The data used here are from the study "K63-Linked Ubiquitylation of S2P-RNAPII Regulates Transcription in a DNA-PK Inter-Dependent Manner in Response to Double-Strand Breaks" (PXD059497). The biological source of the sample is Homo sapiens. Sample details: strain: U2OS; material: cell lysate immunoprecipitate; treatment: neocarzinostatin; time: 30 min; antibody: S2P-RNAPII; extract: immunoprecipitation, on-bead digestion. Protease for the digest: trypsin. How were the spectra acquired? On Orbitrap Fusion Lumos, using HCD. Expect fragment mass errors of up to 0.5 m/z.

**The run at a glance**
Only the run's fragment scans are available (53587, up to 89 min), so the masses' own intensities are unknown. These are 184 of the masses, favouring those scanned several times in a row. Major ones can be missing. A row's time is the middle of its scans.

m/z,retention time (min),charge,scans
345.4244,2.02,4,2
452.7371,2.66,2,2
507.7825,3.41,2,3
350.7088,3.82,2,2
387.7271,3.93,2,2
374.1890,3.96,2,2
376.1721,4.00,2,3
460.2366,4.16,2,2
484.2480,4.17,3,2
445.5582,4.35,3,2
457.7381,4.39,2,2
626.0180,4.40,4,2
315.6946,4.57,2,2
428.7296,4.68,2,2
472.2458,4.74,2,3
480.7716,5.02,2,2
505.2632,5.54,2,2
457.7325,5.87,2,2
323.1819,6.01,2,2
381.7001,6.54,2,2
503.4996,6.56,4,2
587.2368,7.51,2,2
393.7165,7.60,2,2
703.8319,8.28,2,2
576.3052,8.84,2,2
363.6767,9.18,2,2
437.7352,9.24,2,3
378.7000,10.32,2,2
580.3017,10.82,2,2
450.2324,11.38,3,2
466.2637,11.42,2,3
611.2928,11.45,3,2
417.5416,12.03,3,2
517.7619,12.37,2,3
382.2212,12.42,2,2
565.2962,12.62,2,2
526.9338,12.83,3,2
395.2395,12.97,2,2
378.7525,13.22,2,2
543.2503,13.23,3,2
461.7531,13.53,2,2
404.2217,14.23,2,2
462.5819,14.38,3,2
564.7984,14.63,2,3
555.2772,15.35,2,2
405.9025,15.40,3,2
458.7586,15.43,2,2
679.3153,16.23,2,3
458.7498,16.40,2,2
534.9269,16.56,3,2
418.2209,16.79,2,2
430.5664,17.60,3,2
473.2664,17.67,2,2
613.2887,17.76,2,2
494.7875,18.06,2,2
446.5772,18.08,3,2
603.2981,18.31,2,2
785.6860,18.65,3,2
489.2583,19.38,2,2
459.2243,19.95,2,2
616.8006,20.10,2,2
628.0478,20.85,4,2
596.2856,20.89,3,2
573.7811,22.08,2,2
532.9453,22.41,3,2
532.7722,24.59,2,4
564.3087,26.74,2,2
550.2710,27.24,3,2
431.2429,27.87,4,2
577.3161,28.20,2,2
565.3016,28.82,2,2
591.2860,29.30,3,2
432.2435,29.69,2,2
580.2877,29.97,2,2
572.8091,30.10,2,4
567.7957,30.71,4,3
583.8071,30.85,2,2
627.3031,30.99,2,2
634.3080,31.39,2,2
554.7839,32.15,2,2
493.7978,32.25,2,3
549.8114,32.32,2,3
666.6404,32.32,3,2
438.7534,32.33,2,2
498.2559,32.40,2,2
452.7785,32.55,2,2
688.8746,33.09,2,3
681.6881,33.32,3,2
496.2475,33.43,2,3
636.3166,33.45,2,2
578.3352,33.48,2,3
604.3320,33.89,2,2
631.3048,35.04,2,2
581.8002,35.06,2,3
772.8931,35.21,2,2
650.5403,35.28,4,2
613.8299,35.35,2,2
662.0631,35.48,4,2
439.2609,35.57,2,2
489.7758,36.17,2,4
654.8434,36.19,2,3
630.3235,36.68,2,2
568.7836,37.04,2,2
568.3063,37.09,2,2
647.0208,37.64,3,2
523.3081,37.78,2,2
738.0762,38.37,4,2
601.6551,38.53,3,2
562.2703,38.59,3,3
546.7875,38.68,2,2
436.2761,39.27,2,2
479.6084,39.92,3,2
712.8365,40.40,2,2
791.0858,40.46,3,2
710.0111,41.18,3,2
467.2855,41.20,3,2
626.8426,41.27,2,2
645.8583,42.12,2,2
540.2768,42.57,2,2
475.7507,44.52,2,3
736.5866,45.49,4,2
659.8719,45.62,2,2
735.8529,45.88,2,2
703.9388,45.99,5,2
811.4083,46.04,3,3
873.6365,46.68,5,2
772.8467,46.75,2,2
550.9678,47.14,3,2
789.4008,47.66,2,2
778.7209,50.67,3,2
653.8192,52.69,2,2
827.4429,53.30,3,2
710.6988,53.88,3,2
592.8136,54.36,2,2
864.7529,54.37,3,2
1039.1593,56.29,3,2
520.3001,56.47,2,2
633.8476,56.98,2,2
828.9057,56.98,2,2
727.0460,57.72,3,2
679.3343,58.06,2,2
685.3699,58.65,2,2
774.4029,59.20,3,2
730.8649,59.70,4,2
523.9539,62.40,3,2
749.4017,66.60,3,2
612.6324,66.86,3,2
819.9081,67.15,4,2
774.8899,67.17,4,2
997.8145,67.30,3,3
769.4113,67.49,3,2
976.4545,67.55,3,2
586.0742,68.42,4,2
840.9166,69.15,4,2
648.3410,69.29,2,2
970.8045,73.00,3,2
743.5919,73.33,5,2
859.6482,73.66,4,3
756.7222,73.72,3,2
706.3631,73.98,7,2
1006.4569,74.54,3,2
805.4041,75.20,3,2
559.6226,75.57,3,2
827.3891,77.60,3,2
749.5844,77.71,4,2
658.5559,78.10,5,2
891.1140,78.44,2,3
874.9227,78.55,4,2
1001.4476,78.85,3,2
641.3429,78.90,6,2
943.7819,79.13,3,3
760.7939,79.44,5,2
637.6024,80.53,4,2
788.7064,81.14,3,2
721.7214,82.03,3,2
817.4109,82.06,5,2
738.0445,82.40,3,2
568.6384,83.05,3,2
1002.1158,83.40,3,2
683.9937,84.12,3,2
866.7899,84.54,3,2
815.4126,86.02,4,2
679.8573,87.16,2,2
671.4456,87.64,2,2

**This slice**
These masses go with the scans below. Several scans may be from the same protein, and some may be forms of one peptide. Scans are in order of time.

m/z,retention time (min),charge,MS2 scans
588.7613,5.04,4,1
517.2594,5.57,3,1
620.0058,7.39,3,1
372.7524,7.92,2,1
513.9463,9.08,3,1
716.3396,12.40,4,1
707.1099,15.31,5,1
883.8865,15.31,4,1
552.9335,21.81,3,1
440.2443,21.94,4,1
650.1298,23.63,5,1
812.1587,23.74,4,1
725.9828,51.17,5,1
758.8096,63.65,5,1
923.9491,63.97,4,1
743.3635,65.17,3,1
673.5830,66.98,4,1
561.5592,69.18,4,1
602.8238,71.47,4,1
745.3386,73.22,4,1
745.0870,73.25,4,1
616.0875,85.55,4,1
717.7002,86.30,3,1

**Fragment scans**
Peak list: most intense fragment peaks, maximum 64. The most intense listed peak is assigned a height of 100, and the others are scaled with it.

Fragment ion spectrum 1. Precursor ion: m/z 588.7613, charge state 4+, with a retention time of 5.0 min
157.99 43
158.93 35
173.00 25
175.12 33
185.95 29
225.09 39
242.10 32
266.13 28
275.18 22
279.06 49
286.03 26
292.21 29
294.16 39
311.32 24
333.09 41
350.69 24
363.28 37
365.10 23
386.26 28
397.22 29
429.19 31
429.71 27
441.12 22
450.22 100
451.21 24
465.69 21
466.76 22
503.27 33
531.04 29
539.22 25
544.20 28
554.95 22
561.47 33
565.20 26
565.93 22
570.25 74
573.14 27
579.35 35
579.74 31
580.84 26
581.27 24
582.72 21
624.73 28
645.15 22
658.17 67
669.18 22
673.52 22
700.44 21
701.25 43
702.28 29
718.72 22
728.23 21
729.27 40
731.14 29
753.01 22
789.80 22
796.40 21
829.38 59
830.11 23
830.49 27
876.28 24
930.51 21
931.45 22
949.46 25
Top candidate: YKGDC[+57.0215]MHKTGDETELHSSEK
How sure: 99%
Lower-ranked matches: -
From: Biorientation of chromosomes in cell division protein 1-like 1 (BOD1L1, Q8NFC6)
Explained peaks: b3++ at 175.12 | b2-NH3 at 275.18 | b2 at 292.21 | y5++ at 294.16 | y3 at 363.28 | y4 at 450.22 | y4 isotope at 451.21 | b9++ at 561.47 | y6 at 700.44 | y13++ at 731.14 | y7 at 829.38 | y8 at 930.51

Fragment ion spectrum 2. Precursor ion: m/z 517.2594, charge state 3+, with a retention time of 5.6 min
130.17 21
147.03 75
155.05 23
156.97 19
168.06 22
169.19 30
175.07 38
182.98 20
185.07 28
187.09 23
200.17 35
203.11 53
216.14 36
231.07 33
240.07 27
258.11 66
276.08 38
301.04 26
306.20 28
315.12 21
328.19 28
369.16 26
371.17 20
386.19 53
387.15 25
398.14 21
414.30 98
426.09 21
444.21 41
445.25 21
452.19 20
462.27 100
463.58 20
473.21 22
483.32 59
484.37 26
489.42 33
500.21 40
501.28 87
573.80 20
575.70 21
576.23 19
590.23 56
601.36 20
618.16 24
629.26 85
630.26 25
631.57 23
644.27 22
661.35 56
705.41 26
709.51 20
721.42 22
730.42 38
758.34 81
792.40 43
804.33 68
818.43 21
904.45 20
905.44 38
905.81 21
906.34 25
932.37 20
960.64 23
Top candidate: RGSLSQEMAKGEEK
How sure: 99%
Lower-ranked matches: -
From: Biorientation of chromosomes in cell division protein 1-like 1 (BOD1L1, Q8NFC6)
Explained peaks: y1 at 147.03 | y3++ at 203.11 | y2 at 276.08 | b3 at 301.04 | b6++ at 315.12 | b4 at 414.30 | y4 at 462.27 | b5 at 501.28 | y5 at 590.23 | a6 at 601.36 | b6 at 629.26 | b6 isotope at 630.26 | y6-NH3 at 644.27 | y6 at 661.35 | b7 at 758.34 | y7 at 792.40

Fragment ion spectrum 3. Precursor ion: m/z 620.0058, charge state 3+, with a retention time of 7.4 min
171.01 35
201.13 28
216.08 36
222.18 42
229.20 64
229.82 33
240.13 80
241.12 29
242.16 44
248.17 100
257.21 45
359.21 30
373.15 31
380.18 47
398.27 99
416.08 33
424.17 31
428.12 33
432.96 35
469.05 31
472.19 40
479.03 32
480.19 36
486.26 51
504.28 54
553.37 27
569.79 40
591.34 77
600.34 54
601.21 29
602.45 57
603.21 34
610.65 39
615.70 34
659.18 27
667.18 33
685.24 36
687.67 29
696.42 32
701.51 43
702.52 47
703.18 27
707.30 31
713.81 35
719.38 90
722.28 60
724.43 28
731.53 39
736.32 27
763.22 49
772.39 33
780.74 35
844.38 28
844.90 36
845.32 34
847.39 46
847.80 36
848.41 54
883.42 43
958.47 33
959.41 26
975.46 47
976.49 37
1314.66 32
Top candidate: GLKVEENIQKQSQQTK
How sure: 99%
Lower-ranked matches: -
From: Biorientation of chromosomes in cell division protein 1-like 1 (BOD1L1, Q8NFC6)
Explained peaks: y2 at 248.17 | y3-NH3 at 359.21 | b4 at 398.27 | y4 at 504.28 | y5 at 591.34 | y6 at 719.38 | y13++ at 780.74 | y14++ at 844.90 | y7 at 847.39 | b8 at 883.42 | y8 at 975.46 | y8 isotope at 976.49

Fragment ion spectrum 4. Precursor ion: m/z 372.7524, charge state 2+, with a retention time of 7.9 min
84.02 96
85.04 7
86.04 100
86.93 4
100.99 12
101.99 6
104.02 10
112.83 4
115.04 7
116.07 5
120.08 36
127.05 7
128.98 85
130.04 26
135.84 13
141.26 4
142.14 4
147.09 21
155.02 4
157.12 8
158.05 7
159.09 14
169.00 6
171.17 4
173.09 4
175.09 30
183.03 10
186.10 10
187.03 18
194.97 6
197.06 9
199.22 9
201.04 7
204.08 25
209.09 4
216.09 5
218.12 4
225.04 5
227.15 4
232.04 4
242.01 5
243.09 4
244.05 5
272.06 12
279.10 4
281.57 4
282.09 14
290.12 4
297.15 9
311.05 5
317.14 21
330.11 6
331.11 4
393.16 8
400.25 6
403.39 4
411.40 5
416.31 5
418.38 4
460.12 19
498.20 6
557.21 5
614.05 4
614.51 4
Top candidate: KLSVLGK
How sure: 70%
Lower-ranked matches: KISVLGK (30%)
From: Biorientation of chromosomes in cell division protein 1-like 1 (BOD1L1, Q8NFC6) (or a close relative)
Explained peaks (best match): immonium L/I at 86.04 | a1 at 100.99 | y1-H2O at 128.98 | y1 at 147.09 | y2-H2O at 186.10 | y2-NH3 at 187.03 | y2 at 204.08 | b2-NH3 at 225.04 | b2 at 242.01 | y3 at 317.14 | y4 at 416.31

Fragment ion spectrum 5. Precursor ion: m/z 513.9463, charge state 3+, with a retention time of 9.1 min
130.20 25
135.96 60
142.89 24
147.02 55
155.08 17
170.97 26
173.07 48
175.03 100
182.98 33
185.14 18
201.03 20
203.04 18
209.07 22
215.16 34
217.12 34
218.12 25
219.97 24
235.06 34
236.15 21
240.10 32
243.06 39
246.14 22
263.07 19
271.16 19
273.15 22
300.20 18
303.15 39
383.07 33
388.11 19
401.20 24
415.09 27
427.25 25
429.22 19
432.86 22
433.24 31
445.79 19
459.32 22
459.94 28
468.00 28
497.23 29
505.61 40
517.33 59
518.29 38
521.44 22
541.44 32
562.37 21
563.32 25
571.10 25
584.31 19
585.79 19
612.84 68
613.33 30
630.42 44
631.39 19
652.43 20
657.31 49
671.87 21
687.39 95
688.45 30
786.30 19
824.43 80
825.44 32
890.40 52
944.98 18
Top candidate: DSLGSKQHGITLQR
How sure: 99%
Lower-ranked matches: -
From: Biorientation of chromosomes in cell division protein 1-like 1 (BOD1L1, Q8NFC6)
Explained peaks: y1 or a2 at 175.03 | b2 at 203.04 | y2 at 303.15 | b8++ at 427.25 | y4 at 517.33 | y10++ at 584.31 | y11++ at 612.84 | y5 at 630.42 | y5 isotope at 631.39 | y6 at 687.39 | y6 isotope at 688.45 | y7 at 824.43 | y7 isotope at 825.44

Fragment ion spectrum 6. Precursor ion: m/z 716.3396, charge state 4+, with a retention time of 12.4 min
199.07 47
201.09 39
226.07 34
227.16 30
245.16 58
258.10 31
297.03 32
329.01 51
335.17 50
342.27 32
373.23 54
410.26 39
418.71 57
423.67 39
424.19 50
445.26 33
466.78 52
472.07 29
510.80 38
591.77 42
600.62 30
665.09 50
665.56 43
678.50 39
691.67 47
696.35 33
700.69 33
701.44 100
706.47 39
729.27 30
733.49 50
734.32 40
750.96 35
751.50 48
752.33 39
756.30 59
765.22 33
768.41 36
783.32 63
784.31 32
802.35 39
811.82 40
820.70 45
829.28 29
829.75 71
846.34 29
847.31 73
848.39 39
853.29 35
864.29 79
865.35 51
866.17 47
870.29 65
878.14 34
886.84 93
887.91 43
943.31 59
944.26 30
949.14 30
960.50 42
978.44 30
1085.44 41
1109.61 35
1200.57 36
Top candidate: QDTKYDLILDEQAEDSKSSHSHTSK
How sure: 99%
Lower-ranked matches: -
From: Peptidyl-prolyl cis-trans isomerase-like 4 (PPIL4, Q8WUA2)
Explained peaks: y3 at 335.17 | y4 at 472.07 | y16+++ at 591.77 | y12++ at 665.56 | y6 at 696.35 | y13++ at 700.69 | y7 at 783.32 | y7 isotope at 784.31 | y15++ at 829.75 | b7-H2O at 846.34 | b7 at 864.29 | b7 isotope at 865.35 | y8 at 870.29 | y16++ at 886.84 | y17++ at 943.31 | y10 at 1085.44 | y11 at 1200.57

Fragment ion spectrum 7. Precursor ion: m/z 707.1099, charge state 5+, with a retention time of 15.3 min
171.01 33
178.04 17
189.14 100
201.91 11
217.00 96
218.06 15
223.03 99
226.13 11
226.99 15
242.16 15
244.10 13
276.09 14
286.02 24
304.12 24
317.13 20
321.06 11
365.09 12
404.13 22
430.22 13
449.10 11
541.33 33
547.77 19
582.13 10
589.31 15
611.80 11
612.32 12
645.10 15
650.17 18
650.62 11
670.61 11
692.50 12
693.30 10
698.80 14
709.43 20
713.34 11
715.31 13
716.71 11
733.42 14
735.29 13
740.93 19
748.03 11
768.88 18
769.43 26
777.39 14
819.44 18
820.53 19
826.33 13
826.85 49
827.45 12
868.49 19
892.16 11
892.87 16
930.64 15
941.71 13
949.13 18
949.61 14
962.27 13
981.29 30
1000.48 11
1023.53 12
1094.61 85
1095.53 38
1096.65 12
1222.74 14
Top candidate: SESYSEDKC[+57.0215]DMDSTNMDSNLKPEEVVHKEK
How sure: 90%
Lower-ranked matches: -
From: Biorientation of chromosomes in cell division protein 1-like 1 (BOD1L1, Q8NFC6)
Explained peaks: a2 at 189.14 | b2 at 217.00 | y2 or a3 at 276.09 | b3 at 304.12 | y3 at 404.13 | y4 at 541.33 | y9++ at 547.77 | y10++ at 611.80 | y13++ at 768.88 | y14++ at 826.85 | y7 at 868.49 | y15++ at 892.16 | y16++ at 949.13 | y9 at 1094.61 | y9 isotope at 1095.53 | y10 at 1222.74

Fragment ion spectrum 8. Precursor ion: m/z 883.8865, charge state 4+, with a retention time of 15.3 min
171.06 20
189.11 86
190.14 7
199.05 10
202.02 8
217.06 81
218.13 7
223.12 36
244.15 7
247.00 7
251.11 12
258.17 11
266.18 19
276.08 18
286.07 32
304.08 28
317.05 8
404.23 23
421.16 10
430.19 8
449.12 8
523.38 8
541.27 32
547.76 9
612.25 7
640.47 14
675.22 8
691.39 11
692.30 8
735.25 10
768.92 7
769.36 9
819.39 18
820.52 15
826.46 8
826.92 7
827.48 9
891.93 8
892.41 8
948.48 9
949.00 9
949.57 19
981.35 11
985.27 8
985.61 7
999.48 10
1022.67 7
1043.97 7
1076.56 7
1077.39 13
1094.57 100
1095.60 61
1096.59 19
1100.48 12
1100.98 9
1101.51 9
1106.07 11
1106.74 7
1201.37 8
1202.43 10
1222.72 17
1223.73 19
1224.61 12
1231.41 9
Top candidate: SESYSEDKC[+57.0215]DMDSTNMDSNLKPEEVVHKEK picked at isotope +1
How sure: 99%
Lower-ranked matches: -
From: Biorientation of chromosomes in cell division protein 1-like 1 (BOD1L1, Q8NFC6)
Explained peaks: a2 at 189.11 | b2-H2O at 199.05 | b2 at 217.06 | y2-H2O at 258.17 | y2 or a3 at 276.08 | b3-H2O at 286.07 | b3 at 304.08 | y3 at 404.23 | b4-H2O at 449.12 | y4-H2O at 523.38 | y4 at 541.27 | y9++ at 547.76 | y5 at 640.47 | y13++ at 768.92 | y14++ at 826.46 | y15++ at 891.93 | y16++ at 949.00 | y17++ at 999.48 | y26+++ at 1022.67 | y9-H2O at 1076.56 | y9 at 1094.57 | y9 isotope at 1095.60 | y19++ at 1100.48 | y28+++ at 1106.07 | b10 at 1201.37 | y10 at 1222.72 | y21++ at 1223.73

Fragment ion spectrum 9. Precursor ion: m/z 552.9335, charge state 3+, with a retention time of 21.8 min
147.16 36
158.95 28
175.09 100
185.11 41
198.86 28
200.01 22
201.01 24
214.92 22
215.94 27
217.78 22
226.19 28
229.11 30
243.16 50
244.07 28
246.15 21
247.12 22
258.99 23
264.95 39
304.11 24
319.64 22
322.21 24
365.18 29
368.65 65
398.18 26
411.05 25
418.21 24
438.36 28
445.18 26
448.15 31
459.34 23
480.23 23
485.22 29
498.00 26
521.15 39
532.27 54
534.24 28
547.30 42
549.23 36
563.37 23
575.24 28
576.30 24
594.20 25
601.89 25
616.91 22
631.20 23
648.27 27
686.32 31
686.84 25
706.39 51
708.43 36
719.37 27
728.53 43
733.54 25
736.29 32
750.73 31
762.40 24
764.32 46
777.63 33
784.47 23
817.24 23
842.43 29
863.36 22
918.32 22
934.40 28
Top candidate: ERNC[+57.0215]GFVAFMNRR
How sure: 99%
Lower-ranked matches: -
From: U2 snRNP-associated SURP motif-containing protein (U2SURP, O15042)
Explained peaks: y1 at 175.09 | y6++ at 398.18 | y3 at 445.18 | y8++ at 521.15 | p-H2O+++ at 547.30 | y9++ at 549.23 | y11++ at 686.32 | b6 or y12++ at 764.32 | b7 at 863.36 | b8 at 934.40

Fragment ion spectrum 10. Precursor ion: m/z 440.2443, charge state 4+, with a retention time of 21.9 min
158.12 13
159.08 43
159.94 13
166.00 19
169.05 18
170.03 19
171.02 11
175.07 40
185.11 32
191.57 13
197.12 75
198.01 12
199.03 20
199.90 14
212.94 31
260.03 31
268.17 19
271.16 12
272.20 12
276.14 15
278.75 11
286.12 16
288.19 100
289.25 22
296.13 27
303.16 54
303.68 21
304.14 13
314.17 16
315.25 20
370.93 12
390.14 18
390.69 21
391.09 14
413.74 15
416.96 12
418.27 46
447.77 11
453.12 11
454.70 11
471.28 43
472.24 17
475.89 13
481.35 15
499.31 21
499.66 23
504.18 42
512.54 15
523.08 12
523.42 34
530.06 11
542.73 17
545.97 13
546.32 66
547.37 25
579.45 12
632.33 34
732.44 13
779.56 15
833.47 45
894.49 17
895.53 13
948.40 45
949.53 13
Top candidate: KLGTVITPDTWKDGAR
How sure: 99%
Lower-ranked matches: -
From: Cysteine-rich PDZ-binding protein (CRIPT, Q9P021)
Explained peaks: y1-NH3 at 158.12 | immonium W at 159.08 | y1 at 175.07 | a3 at 271.16 | y3-NH3 at 286.12 | y3 at 303.16 | y4 at 418.27 | b5 at 499.31 | y9++ at 523.42 | y5 at 546.32 | y5 isotope at 547.37 | y6 at 732.44 | y7 at 833.47 | y8 at 948.40 | y8 isotope at 949.53

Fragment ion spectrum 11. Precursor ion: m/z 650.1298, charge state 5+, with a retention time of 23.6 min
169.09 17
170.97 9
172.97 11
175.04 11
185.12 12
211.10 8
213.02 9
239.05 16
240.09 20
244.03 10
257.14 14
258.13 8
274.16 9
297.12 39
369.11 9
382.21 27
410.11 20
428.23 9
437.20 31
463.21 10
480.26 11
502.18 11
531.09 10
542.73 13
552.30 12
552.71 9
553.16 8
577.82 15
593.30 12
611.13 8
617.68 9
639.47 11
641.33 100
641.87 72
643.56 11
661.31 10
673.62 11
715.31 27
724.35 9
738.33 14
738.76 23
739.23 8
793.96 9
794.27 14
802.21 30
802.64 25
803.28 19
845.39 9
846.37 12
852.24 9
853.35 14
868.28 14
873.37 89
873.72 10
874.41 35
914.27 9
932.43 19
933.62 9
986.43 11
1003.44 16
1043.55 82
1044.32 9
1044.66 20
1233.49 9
Top candidate: KSKVEDKPFEETGVEPVLETASSSAHSTQK picked at isotope +1
How sure: 90%
Lower-ranked matches: -
From: Biorientation of chromosomes in cell division protein 1-like 1 (BOD1L1, Q8NFC6)
Explained peaks: y2-H2O at 257.14 | y4 at 463.21 | b13++ at 738.33 | y8 at 845.39 | y9 at 932.43 | y9 isotope at 933.62 | y10-NH3 at 986.43 | y10 at 1003.44 | y12 at 1233.49

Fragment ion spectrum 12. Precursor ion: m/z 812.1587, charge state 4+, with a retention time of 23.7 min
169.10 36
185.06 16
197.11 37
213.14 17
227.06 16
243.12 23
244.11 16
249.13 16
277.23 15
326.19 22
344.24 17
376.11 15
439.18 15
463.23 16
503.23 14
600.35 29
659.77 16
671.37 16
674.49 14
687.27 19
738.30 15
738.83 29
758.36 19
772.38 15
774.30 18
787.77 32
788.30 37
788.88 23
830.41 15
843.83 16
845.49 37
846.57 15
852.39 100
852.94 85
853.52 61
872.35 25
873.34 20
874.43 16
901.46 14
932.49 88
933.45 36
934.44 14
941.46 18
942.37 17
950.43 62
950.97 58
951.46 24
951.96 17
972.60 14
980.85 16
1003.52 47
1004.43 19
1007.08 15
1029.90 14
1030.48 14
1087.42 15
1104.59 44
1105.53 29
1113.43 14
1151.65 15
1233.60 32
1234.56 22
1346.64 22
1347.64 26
Top candidate: KSKVEDKPFEETGVEPVLETASSSAHSTQK
How sure: 99%
Lower-ranked matches: -
From: Biorientation of chromosomes in cell division protein 1-like 1 (BOD1L1, Q8NFC6)
Explained peaks: b3-H2O at 326.19 | b3 at 344.24 | y3 at 376.11 | y4 at 463.23 | y5 at 600.35 | y6 at 671.37 | y7 at 758.36 | b21+++ or y15++ at 772.38 | b14++ at 788.30 | b23+++ at 830.41 | y8 at 845.49 | y8 isotope at 846.57 | b15++ at 852.39 | y9 at 932.49 | y9 isotope at 933.45 | b17++ at 950.43 | y10 at 1003.52 | y10 isotope at 1004.43 | b18++ at 1007.08 | y20++ at 1029.90 | y11 at 1104.59 | y11 isotope at 1105.53 | y12 at 1233.60 | y12 isotope at 1234.56 | y13 at 1346.64

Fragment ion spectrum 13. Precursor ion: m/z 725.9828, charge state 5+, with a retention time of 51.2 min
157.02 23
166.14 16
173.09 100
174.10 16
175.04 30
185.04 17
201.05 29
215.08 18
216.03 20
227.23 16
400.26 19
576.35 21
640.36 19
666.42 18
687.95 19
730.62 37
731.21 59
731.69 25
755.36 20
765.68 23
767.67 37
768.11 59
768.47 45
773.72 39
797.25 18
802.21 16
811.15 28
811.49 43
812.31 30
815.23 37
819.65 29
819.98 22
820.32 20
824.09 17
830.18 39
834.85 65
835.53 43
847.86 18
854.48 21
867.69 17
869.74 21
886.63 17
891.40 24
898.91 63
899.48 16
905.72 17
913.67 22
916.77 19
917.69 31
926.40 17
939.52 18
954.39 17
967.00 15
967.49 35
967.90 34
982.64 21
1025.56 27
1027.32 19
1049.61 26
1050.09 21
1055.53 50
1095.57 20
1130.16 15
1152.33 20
Top candidate: VGDKLLEVNGVALQGAEHHEAVEALRGAGTAVQMR
How sure: 90%
Lower-ranked matches: -
From: Protein scribble homolog (SCRIB, Q14160)
Explained peaks: b2 at 157.02 | y1 at 175.04 | b4 at 400.26 | b7 at 755.36 | y15++ at 765.68 | y22+++ at 773.72 | y23+++ at 811.49 | y16++ at 830.18 | y24+++ at 834.85 | b17++ at 847.86 | b8 at 854.48 | y17++ at 898.91 | y18++ at 967.49 | b10 at 1025.56 | y21++ at 1095.57

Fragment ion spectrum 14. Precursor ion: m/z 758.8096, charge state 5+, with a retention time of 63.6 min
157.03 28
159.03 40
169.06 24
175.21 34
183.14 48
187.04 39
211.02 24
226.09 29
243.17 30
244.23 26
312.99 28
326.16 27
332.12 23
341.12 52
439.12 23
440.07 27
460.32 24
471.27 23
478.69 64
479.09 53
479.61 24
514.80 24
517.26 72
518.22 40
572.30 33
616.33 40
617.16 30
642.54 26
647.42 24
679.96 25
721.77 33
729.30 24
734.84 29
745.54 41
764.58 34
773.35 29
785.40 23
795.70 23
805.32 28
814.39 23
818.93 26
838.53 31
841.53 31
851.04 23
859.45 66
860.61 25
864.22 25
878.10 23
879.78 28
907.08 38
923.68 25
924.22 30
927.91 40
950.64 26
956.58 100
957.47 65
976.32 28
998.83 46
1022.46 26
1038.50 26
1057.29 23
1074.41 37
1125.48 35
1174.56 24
Top candidate: KVPYAKPIPAQFQQAWMQNKVPIPAPNEVLNDR picked at isotope +2
How sure: 90%
Lower-ranked matches: -
From: pre-mRNA 3' end processing protein WDR33 (WDR33, Q9C0J8)
Explained peaks: immonium W at 159.03 | y1 at 175.21 | a4 at 460.32 | b4-NH3 at 471.27 | y8++ at 479.09 | y4 at 517.26 | y5 at 616.33 | y6 at 745.54 | b21+++ at 818.93 | y15++ at 838.53 | y7 at 859.45 | y7 isotope at 860.61 | b16++ at 927.91 | y8 at 956.58 | y8 isotope at 957.47 | b18++ at 1057.29

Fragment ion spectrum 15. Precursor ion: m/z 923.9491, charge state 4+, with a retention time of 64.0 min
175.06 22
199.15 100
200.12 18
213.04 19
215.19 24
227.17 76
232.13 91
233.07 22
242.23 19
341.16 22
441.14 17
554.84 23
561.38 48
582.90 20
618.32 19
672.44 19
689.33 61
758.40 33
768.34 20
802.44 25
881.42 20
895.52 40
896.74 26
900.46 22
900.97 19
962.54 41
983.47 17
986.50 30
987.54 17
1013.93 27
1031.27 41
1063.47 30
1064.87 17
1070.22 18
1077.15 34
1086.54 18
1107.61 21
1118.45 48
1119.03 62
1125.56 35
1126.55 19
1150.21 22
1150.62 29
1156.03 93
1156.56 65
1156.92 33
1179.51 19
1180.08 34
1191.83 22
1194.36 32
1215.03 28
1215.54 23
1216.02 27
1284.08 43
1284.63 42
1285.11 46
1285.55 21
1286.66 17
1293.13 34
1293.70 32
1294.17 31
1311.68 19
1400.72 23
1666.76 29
Top candidate: LLLFDRHPDGVASVSFRDPEEADYC[+57.0215]IQTLDGR picked at isotope +1
How sure: 90%
Lower-ranked matches: -
From: 17S U2 SnRNP complex component HTATSF1 (HTATSF1, O43719)
Explained peaks: y1 at 175.06 | a2 at 199.15 | y2-NH3 at 215.19 | b2 at 227.17 | y2 at 232.13 | y5 at 561.38 | b10++ at 582.90 | y6 at 689.33 | b6 at 758.40 | y7 at 802.44 | b7 at 895.52 | y24+++ at 900.97 | y8 at 962.54 | b18++ at 1013.93 | y18++ at 1086.54 | b9 at 1107.61 | y29+++ at 1118.45 | y9 at 1125.56 | y30+++ at 1156.03 | y20++ at 1179.51 | y21++ at 1215.03 | b23++ at 1284.08 | y23++ at 1293.13 | y11 at 1311.68 | y14 at 1666.76

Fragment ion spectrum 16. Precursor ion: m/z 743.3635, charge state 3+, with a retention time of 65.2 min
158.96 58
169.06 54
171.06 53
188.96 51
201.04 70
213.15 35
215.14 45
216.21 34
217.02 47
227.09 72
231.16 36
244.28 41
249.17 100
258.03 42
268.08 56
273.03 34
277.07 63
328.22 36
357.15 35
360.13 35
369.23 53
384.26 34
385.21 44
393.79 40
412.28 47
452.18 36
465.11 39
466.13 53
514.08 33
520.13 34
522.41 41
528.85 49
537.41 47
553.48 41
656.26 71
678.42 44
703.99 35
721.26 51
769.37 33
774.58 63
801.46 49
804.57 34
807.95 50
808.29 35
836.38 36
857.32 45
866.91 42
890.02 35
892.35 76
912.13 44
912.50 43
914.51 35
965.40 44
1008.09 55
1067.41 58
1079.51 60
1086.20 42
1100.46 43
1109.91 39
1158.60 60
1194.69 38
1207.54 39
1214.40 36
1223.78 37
Top candidate: none found

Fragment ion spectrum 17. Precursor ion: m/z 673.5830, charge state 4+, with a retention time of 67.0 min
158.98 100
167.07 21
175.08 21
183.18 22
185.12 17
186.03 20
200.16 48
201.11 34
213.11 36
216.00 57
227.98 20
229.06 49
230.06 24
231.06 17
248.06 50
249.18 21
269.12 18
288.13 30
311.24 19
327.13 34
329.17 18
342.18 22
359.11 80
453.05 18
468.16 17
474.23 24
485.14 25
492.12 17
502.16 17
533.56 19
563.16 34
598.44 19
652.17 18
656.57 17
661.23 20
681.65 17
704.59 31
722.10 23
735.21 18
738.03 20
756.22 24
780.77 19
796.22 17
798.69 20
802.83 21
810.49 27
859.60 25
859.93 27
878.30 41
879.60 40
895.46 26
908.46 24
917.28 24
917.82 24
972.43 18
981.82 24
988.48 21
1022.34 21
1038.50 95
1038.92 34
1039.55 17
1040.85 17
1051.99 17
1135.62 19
Top candidate: SAETNIDQDINNLKEKWESVETK
How sure: 90%
Lower-ranked matches: -
From: Dystonin (DST, Q03001)
Explained peaks: y2 at 248.06 | b3 at 288.13 | b5-H2O at 485.14 | y5 at 563.16 | y13++ at 802.83 | y14++ at 859.60 | y7 at 878.30 | y15++ at 917.28 | y8-H2O at 988.48 | y17++ at 1038.50 | y9 at 1135.62

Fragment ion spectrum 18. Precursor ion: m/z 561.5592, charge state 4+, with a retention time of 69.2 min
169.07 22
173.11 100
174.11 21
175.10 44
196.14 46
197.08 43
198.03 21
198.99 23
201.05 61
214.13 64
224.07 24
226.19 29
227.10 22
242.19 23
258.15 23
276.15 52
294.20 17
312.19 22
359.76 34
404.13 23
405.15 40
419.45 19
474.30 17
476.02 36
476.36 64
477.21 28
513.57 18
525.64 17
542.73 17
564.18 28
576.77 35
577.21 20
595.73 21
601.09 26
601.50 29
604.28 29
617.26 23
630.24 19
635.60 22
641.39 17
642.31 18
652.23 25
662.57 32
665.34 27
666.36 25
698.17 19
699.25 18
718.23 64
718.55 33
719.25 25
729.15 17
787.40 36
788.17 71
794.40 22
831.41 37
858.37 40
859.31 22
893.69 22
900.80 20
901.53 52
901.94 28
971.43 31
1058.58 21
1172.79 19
Top candidate: QLSLLDSRWEALLNKAETR
How sure: 99%
Lower-ranked matches: -
From: Dystonin (DST, Q03001)
Explained peaks: y1 at 175.10 | a2 at 214.13 | b2-H2O at 224.07 | b2 at 242.19 | y2-H2O at 258.15 | y2 at 276.15 | b3-NH3 at 312.19 | y6++ at 359.76 | y3 at 405.15 | y4 at 476.36 | y4 isotope at 477.21 | y15+++ at 601.50 | y5 at 604.28 | b11-H2O++ at 641.39 | b6-H2O at 652.23 | y6 at 718.23 | y13++ at 787.40 | y7 at 831.41 | y15++ at 901.53 | y18++ at 1058.58

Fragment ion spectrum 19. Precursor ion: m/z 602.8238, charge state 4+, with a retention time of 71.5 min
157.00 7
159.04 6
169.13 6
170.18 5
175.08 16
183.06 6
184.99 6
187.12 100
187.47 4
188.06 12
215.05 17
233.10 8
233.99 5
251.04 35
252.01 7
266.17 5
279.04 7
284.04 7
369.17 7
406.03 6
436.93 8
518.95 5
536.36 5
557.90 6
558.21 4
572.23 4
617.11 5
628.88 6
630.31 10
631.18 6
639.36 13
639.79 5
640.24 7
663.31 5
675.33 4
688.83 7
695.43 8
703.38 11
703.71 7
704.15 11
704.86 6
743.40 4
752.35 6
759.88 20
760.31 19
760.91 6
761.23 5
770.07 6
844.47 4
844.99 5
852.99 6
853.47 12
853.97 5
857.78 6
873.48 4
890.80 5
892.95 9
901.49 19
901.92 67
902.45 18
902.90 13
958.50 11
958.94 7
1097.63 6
Top candidate: TIDYNPSVIKYLENRIWQR
How sure: 99%
Lower-ranked matches: -
From: pre-mRNA 3' end processing protein WDR33 (WDR33, Q9C0J8)
Explained peaks: y1-H2O at 157.00 | immonium W at 159.04 | y1 at 175.08 | a2 at 187.12 | b2 at 215.05 | y6++ at 436.93 | y9-H2O++ at 630.31 | y10++ at 703.38 | y11++ or b13-H2O++ at 759.88 | y13++ at 853.47 | y14-NH3++ or y14-H2O++ at 892.95 | y14++ at 901.92 | y15++ at 958.50

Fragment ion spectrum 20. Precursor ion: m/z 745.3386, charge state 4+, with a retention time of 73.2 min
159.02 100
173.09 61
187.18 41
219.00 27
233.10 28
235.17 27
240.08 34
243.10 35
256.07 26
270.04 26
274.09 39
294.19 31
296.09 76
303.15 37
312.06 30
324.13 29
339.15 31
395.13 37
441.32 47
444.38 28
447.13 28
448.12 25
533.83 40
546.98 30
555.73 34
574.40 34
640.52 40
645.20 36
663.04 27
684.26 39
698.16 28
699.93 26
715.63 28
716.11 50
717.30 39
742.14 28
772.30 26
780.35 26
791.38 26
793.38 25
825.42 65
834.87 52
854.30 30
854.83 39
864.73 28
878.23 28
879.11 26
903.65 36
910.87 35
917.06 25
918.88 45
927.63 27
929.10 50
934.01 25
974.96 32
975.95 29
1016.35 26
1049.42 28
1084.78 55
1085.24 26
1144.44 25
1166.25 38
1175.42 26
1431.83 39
Top candidate: TGESLC[+57.0215]YAFIEFEKEEDC[+57.0215]EKAFFK picked at isotope +1
How sure: 90%
Lower-ranked matches: -
From: Peptidyl-prolyl cis-trans isomerase-like 4 (PPIL4, Q8WUA2)
Explained peaks: b2 at 159.02 | b3-H2O at 270.04 | y2 at 294.19 | y3 at 441.32 | y5 at 640.52 | y11++ at 716.11 | y12++ at 780.35 | b7-H2O at 793.38 | y13++ at 854.30 | y14++ at 918.88 | y15++ at 974.96 | b17-H2O++ or b17-NH3++ at 1016.35

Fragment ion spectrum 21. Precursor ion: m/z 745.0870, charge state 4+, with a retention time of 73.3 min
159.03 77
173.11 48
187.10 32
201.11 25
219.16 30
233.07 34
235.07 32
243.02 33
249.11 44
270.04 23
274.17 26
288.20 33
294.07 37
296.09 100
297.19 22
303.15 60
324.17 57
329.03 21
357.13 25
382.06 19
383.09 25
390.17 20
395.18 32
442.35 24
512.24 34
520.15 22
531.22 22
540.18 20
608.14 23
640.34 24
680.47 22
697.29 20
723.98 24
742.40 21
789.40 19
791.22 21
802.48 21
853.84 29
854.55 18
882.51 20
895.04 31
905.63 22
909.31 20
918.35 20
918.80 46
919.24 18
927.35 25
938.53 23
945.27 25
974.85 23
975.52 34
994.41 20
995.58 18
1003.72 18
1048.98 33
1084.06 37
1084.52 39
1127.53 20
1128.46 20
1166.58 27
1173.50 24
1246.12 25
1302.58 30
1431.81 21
Top candidate: TGESLC[+57.0215]YAFIEFEKEEDC[+57.0215]EKAFFK
How sure: 99%
Lower-ranked matches: -
From: Peptidyl-prolyl cis-trans isomerase-like 4 (PPIL4, Q8WUA2)
Explained peaks: b2 at 159.03 | b3-H2O at 270.04 | b3 at 288.20 | y2 at 294.07 | b4-H2O at 357.13 | y4 at 512.24 | y5 at 640.34 | y13++ at 853.84 | y14++ at 918.80 | y15++ at 974.85 | y16++ at 1048.98 | y17++ at 1084.06 | y9 at 1173.50 | y10 at 1302.58

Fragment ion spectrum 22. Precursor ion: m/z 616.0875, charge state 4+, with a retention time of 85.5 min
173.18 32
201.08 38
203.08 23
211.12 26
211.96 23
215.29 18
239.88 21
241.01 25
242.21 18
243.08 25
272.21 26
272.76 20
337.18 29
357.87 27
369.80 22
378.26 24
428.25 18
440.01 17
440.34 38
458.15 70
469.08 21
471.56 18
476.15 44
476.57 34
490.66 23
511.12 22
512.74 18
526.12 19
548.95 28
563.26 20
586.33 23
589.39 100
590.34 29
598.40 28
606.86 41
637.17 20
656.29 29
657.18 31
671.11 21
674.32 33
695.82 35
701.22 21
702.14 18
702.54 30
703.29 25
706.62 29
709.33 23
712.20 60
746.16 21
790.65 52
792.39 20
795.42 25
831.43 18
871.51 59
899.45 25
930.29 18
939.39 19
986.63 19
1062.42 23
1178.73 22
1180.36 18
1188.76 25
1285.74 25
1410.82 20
Top candidate: SLKEESVEAVKSLETEILESLK
How sure: 99%
Lower-ranked matches: -
From: Nestin (NES, P48681)
Explained peaks: a2 at 173.18 | b2 at 201.08 | y2-NH3 at 243.08 | b4-H2O at 440.34 | b4 at 458.15 | y4 at 476.15 | y5 at 589.39 | y5 isotope at 590.34 | b6-H2O at 656.29 | b6 at 674.32 | y12++ at 695.82 | b13++ at 701.22 | y6 at 702.54 | y21+++ at 792.39 | y7 at 831.43 | b16-H2O++ at 871.51

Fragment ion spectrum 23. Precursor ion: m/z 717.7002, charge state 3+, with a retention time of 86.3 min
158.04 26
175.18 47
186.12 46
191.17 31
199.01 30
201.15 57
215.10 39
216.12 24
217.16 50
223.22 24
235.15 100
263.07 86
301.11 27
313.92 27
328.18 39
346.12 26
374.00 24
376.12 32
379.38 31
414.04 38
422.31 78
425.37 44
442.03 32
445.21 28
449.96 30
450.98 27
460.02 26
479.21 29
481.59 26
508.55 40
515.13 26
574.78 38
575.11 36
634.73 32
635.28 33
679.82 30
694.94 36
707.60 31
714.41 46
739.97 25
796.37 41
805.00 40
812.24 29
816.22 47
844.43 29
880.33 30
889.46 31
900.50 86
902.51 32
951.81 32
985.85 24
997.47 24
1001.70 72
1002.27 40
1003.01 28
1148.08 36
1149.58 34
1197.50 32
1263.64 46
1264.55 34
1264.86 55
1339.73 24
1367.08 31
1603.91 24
Top candidate: FDLGQDVIDFTGHALALYR
How sure: 99%
Lower-ranked matches: -
From: Rab GDP dissociation inhibitor alpha (GDI1, P31150) (or a close relative)
Explained peaks: y1-NH3 at 158.04 | y1 at 175.18 | a2 at 235.15 | b2 at 263.07 | b3 at 376.12 | y7++ or y11+++ at 422.31 | y12+++ at 460.02 | y10++ at 574.78 | y5 at 635.28 | y14++ at 796.37 | y8 at 900.50 | y18++ at 1002.27 | y11 at 1263.64 | y11 isotope at 1264.55

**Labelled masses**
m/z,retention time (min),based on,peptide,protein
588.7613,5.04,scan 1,YKGDC[+57.0215]MHKTGDETELHSSEK,BOD1L1
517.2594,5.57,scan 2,RGSLSQEMAKGEEK,BOD1L1
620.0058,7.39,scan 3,GLKVEENIQKQSQQTK,BOD1L1
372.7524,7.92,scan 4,KLSVLGK (I or L uncertain),BOD1L1 (or a close relative)
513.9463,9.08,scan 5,DSLGSKQHGITLQR,BOD1L1
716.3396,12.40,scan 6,QDTKYDLILDEQAEDSKSSHSHTSK,PPIL4
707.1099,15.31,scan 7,SESYSEDKC[+57.0215]DMDSTNMDSNLKPEEVVHKEK,BOD1L1
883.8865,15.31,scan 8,SESYSEDKC[+57.0215]DMDSTNMDSNLKPEEVVHKEK picked at isotope +1,BOD1L1
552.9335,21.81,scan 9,ERNC[+57.0215]GFVAFMNRR,U2SURP
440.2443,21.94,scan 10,KLGTVITPDTWKDGAR,CRIPT
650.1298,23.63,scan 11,KSKVEDKPFEETGVEPVLETASSSAHSTQK picked at isotope +1,BOD1L1
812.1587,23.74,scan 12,KSKVEDKPFEETGVEPVLETASSSAHSTQK,BOD1L1
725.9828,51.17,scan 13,VGDKLLEVNGVALQGAEHHEAVEALRGAGTAVQMR,SCRIB
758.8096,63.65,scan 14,KVPYAKPIPAQFQQAWMQNKVPIPAPNEVLNDR picked at isotope +2,WDR33
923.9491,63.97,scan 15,LLLFDRHPDGVASVSFRDPEEADYC[+57.0215]IQTLDGR picked at isotope +1,HTATSF1
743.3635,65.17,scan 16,unknown,-
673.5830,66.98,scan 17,SAETNIDQDINNLKEKWESVETK,DST
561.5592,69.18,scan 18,QLSLLDSRWEALLNKAETR,DST
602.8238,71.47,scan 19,TIDYNPSVIKYLENRIWQR,WDR33
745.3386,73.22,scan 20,TGESLC[+57.0215]YAFIEFEKEEDC[+57.0215]EKAFFK picked at isotope +1,PPIL4
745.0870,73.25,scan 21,TGESLC[+57.0215]YAFIEFEKEEDC[+57.0215]EKAFFK,PPIL4
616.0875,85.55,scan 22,SLKEESVEAVKSLETEILESLK,NES
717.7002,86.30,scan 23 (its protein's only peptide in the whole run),FDLGQDVIDFTGHALALYR,GDI1 (or a close relative) (rests on one peptide)

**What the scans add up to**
- Scans 1, 2, 3, 4, 5, 7, 8, 11 and 12: 7 peptides of Biorientation of chromosomes in cell division protein 1-like 1 (BOD1L1, Q8NFC6). These scans cover residues 745-780, 798-804, 853-866, 868-897, 957-986 and 1075-1088 of its 3051 residues. 1 of the peptides could also come from a close relative.
- Scans 6, 20 and 21: 2 peptides of Peptidyl-prolyl cis-trans isomerase-like 4 (PPIL4, Q8WUA2). These scans cover residues 277-300 and 359-383 of its 492 residues.
- Scans 14 and 19: 2 peptides of pre-mRNA 3' end processing protein WDR33 (WDR33, Q9C0J8). These scans cover residues 56-74 and 493-525 of its 1336 residues.
- Scans 17 and 18: 2 peptides of Dystonin (DST, Q03001). These scans cover residues 5474-5492 and 6560-6582 of its 7570 residues.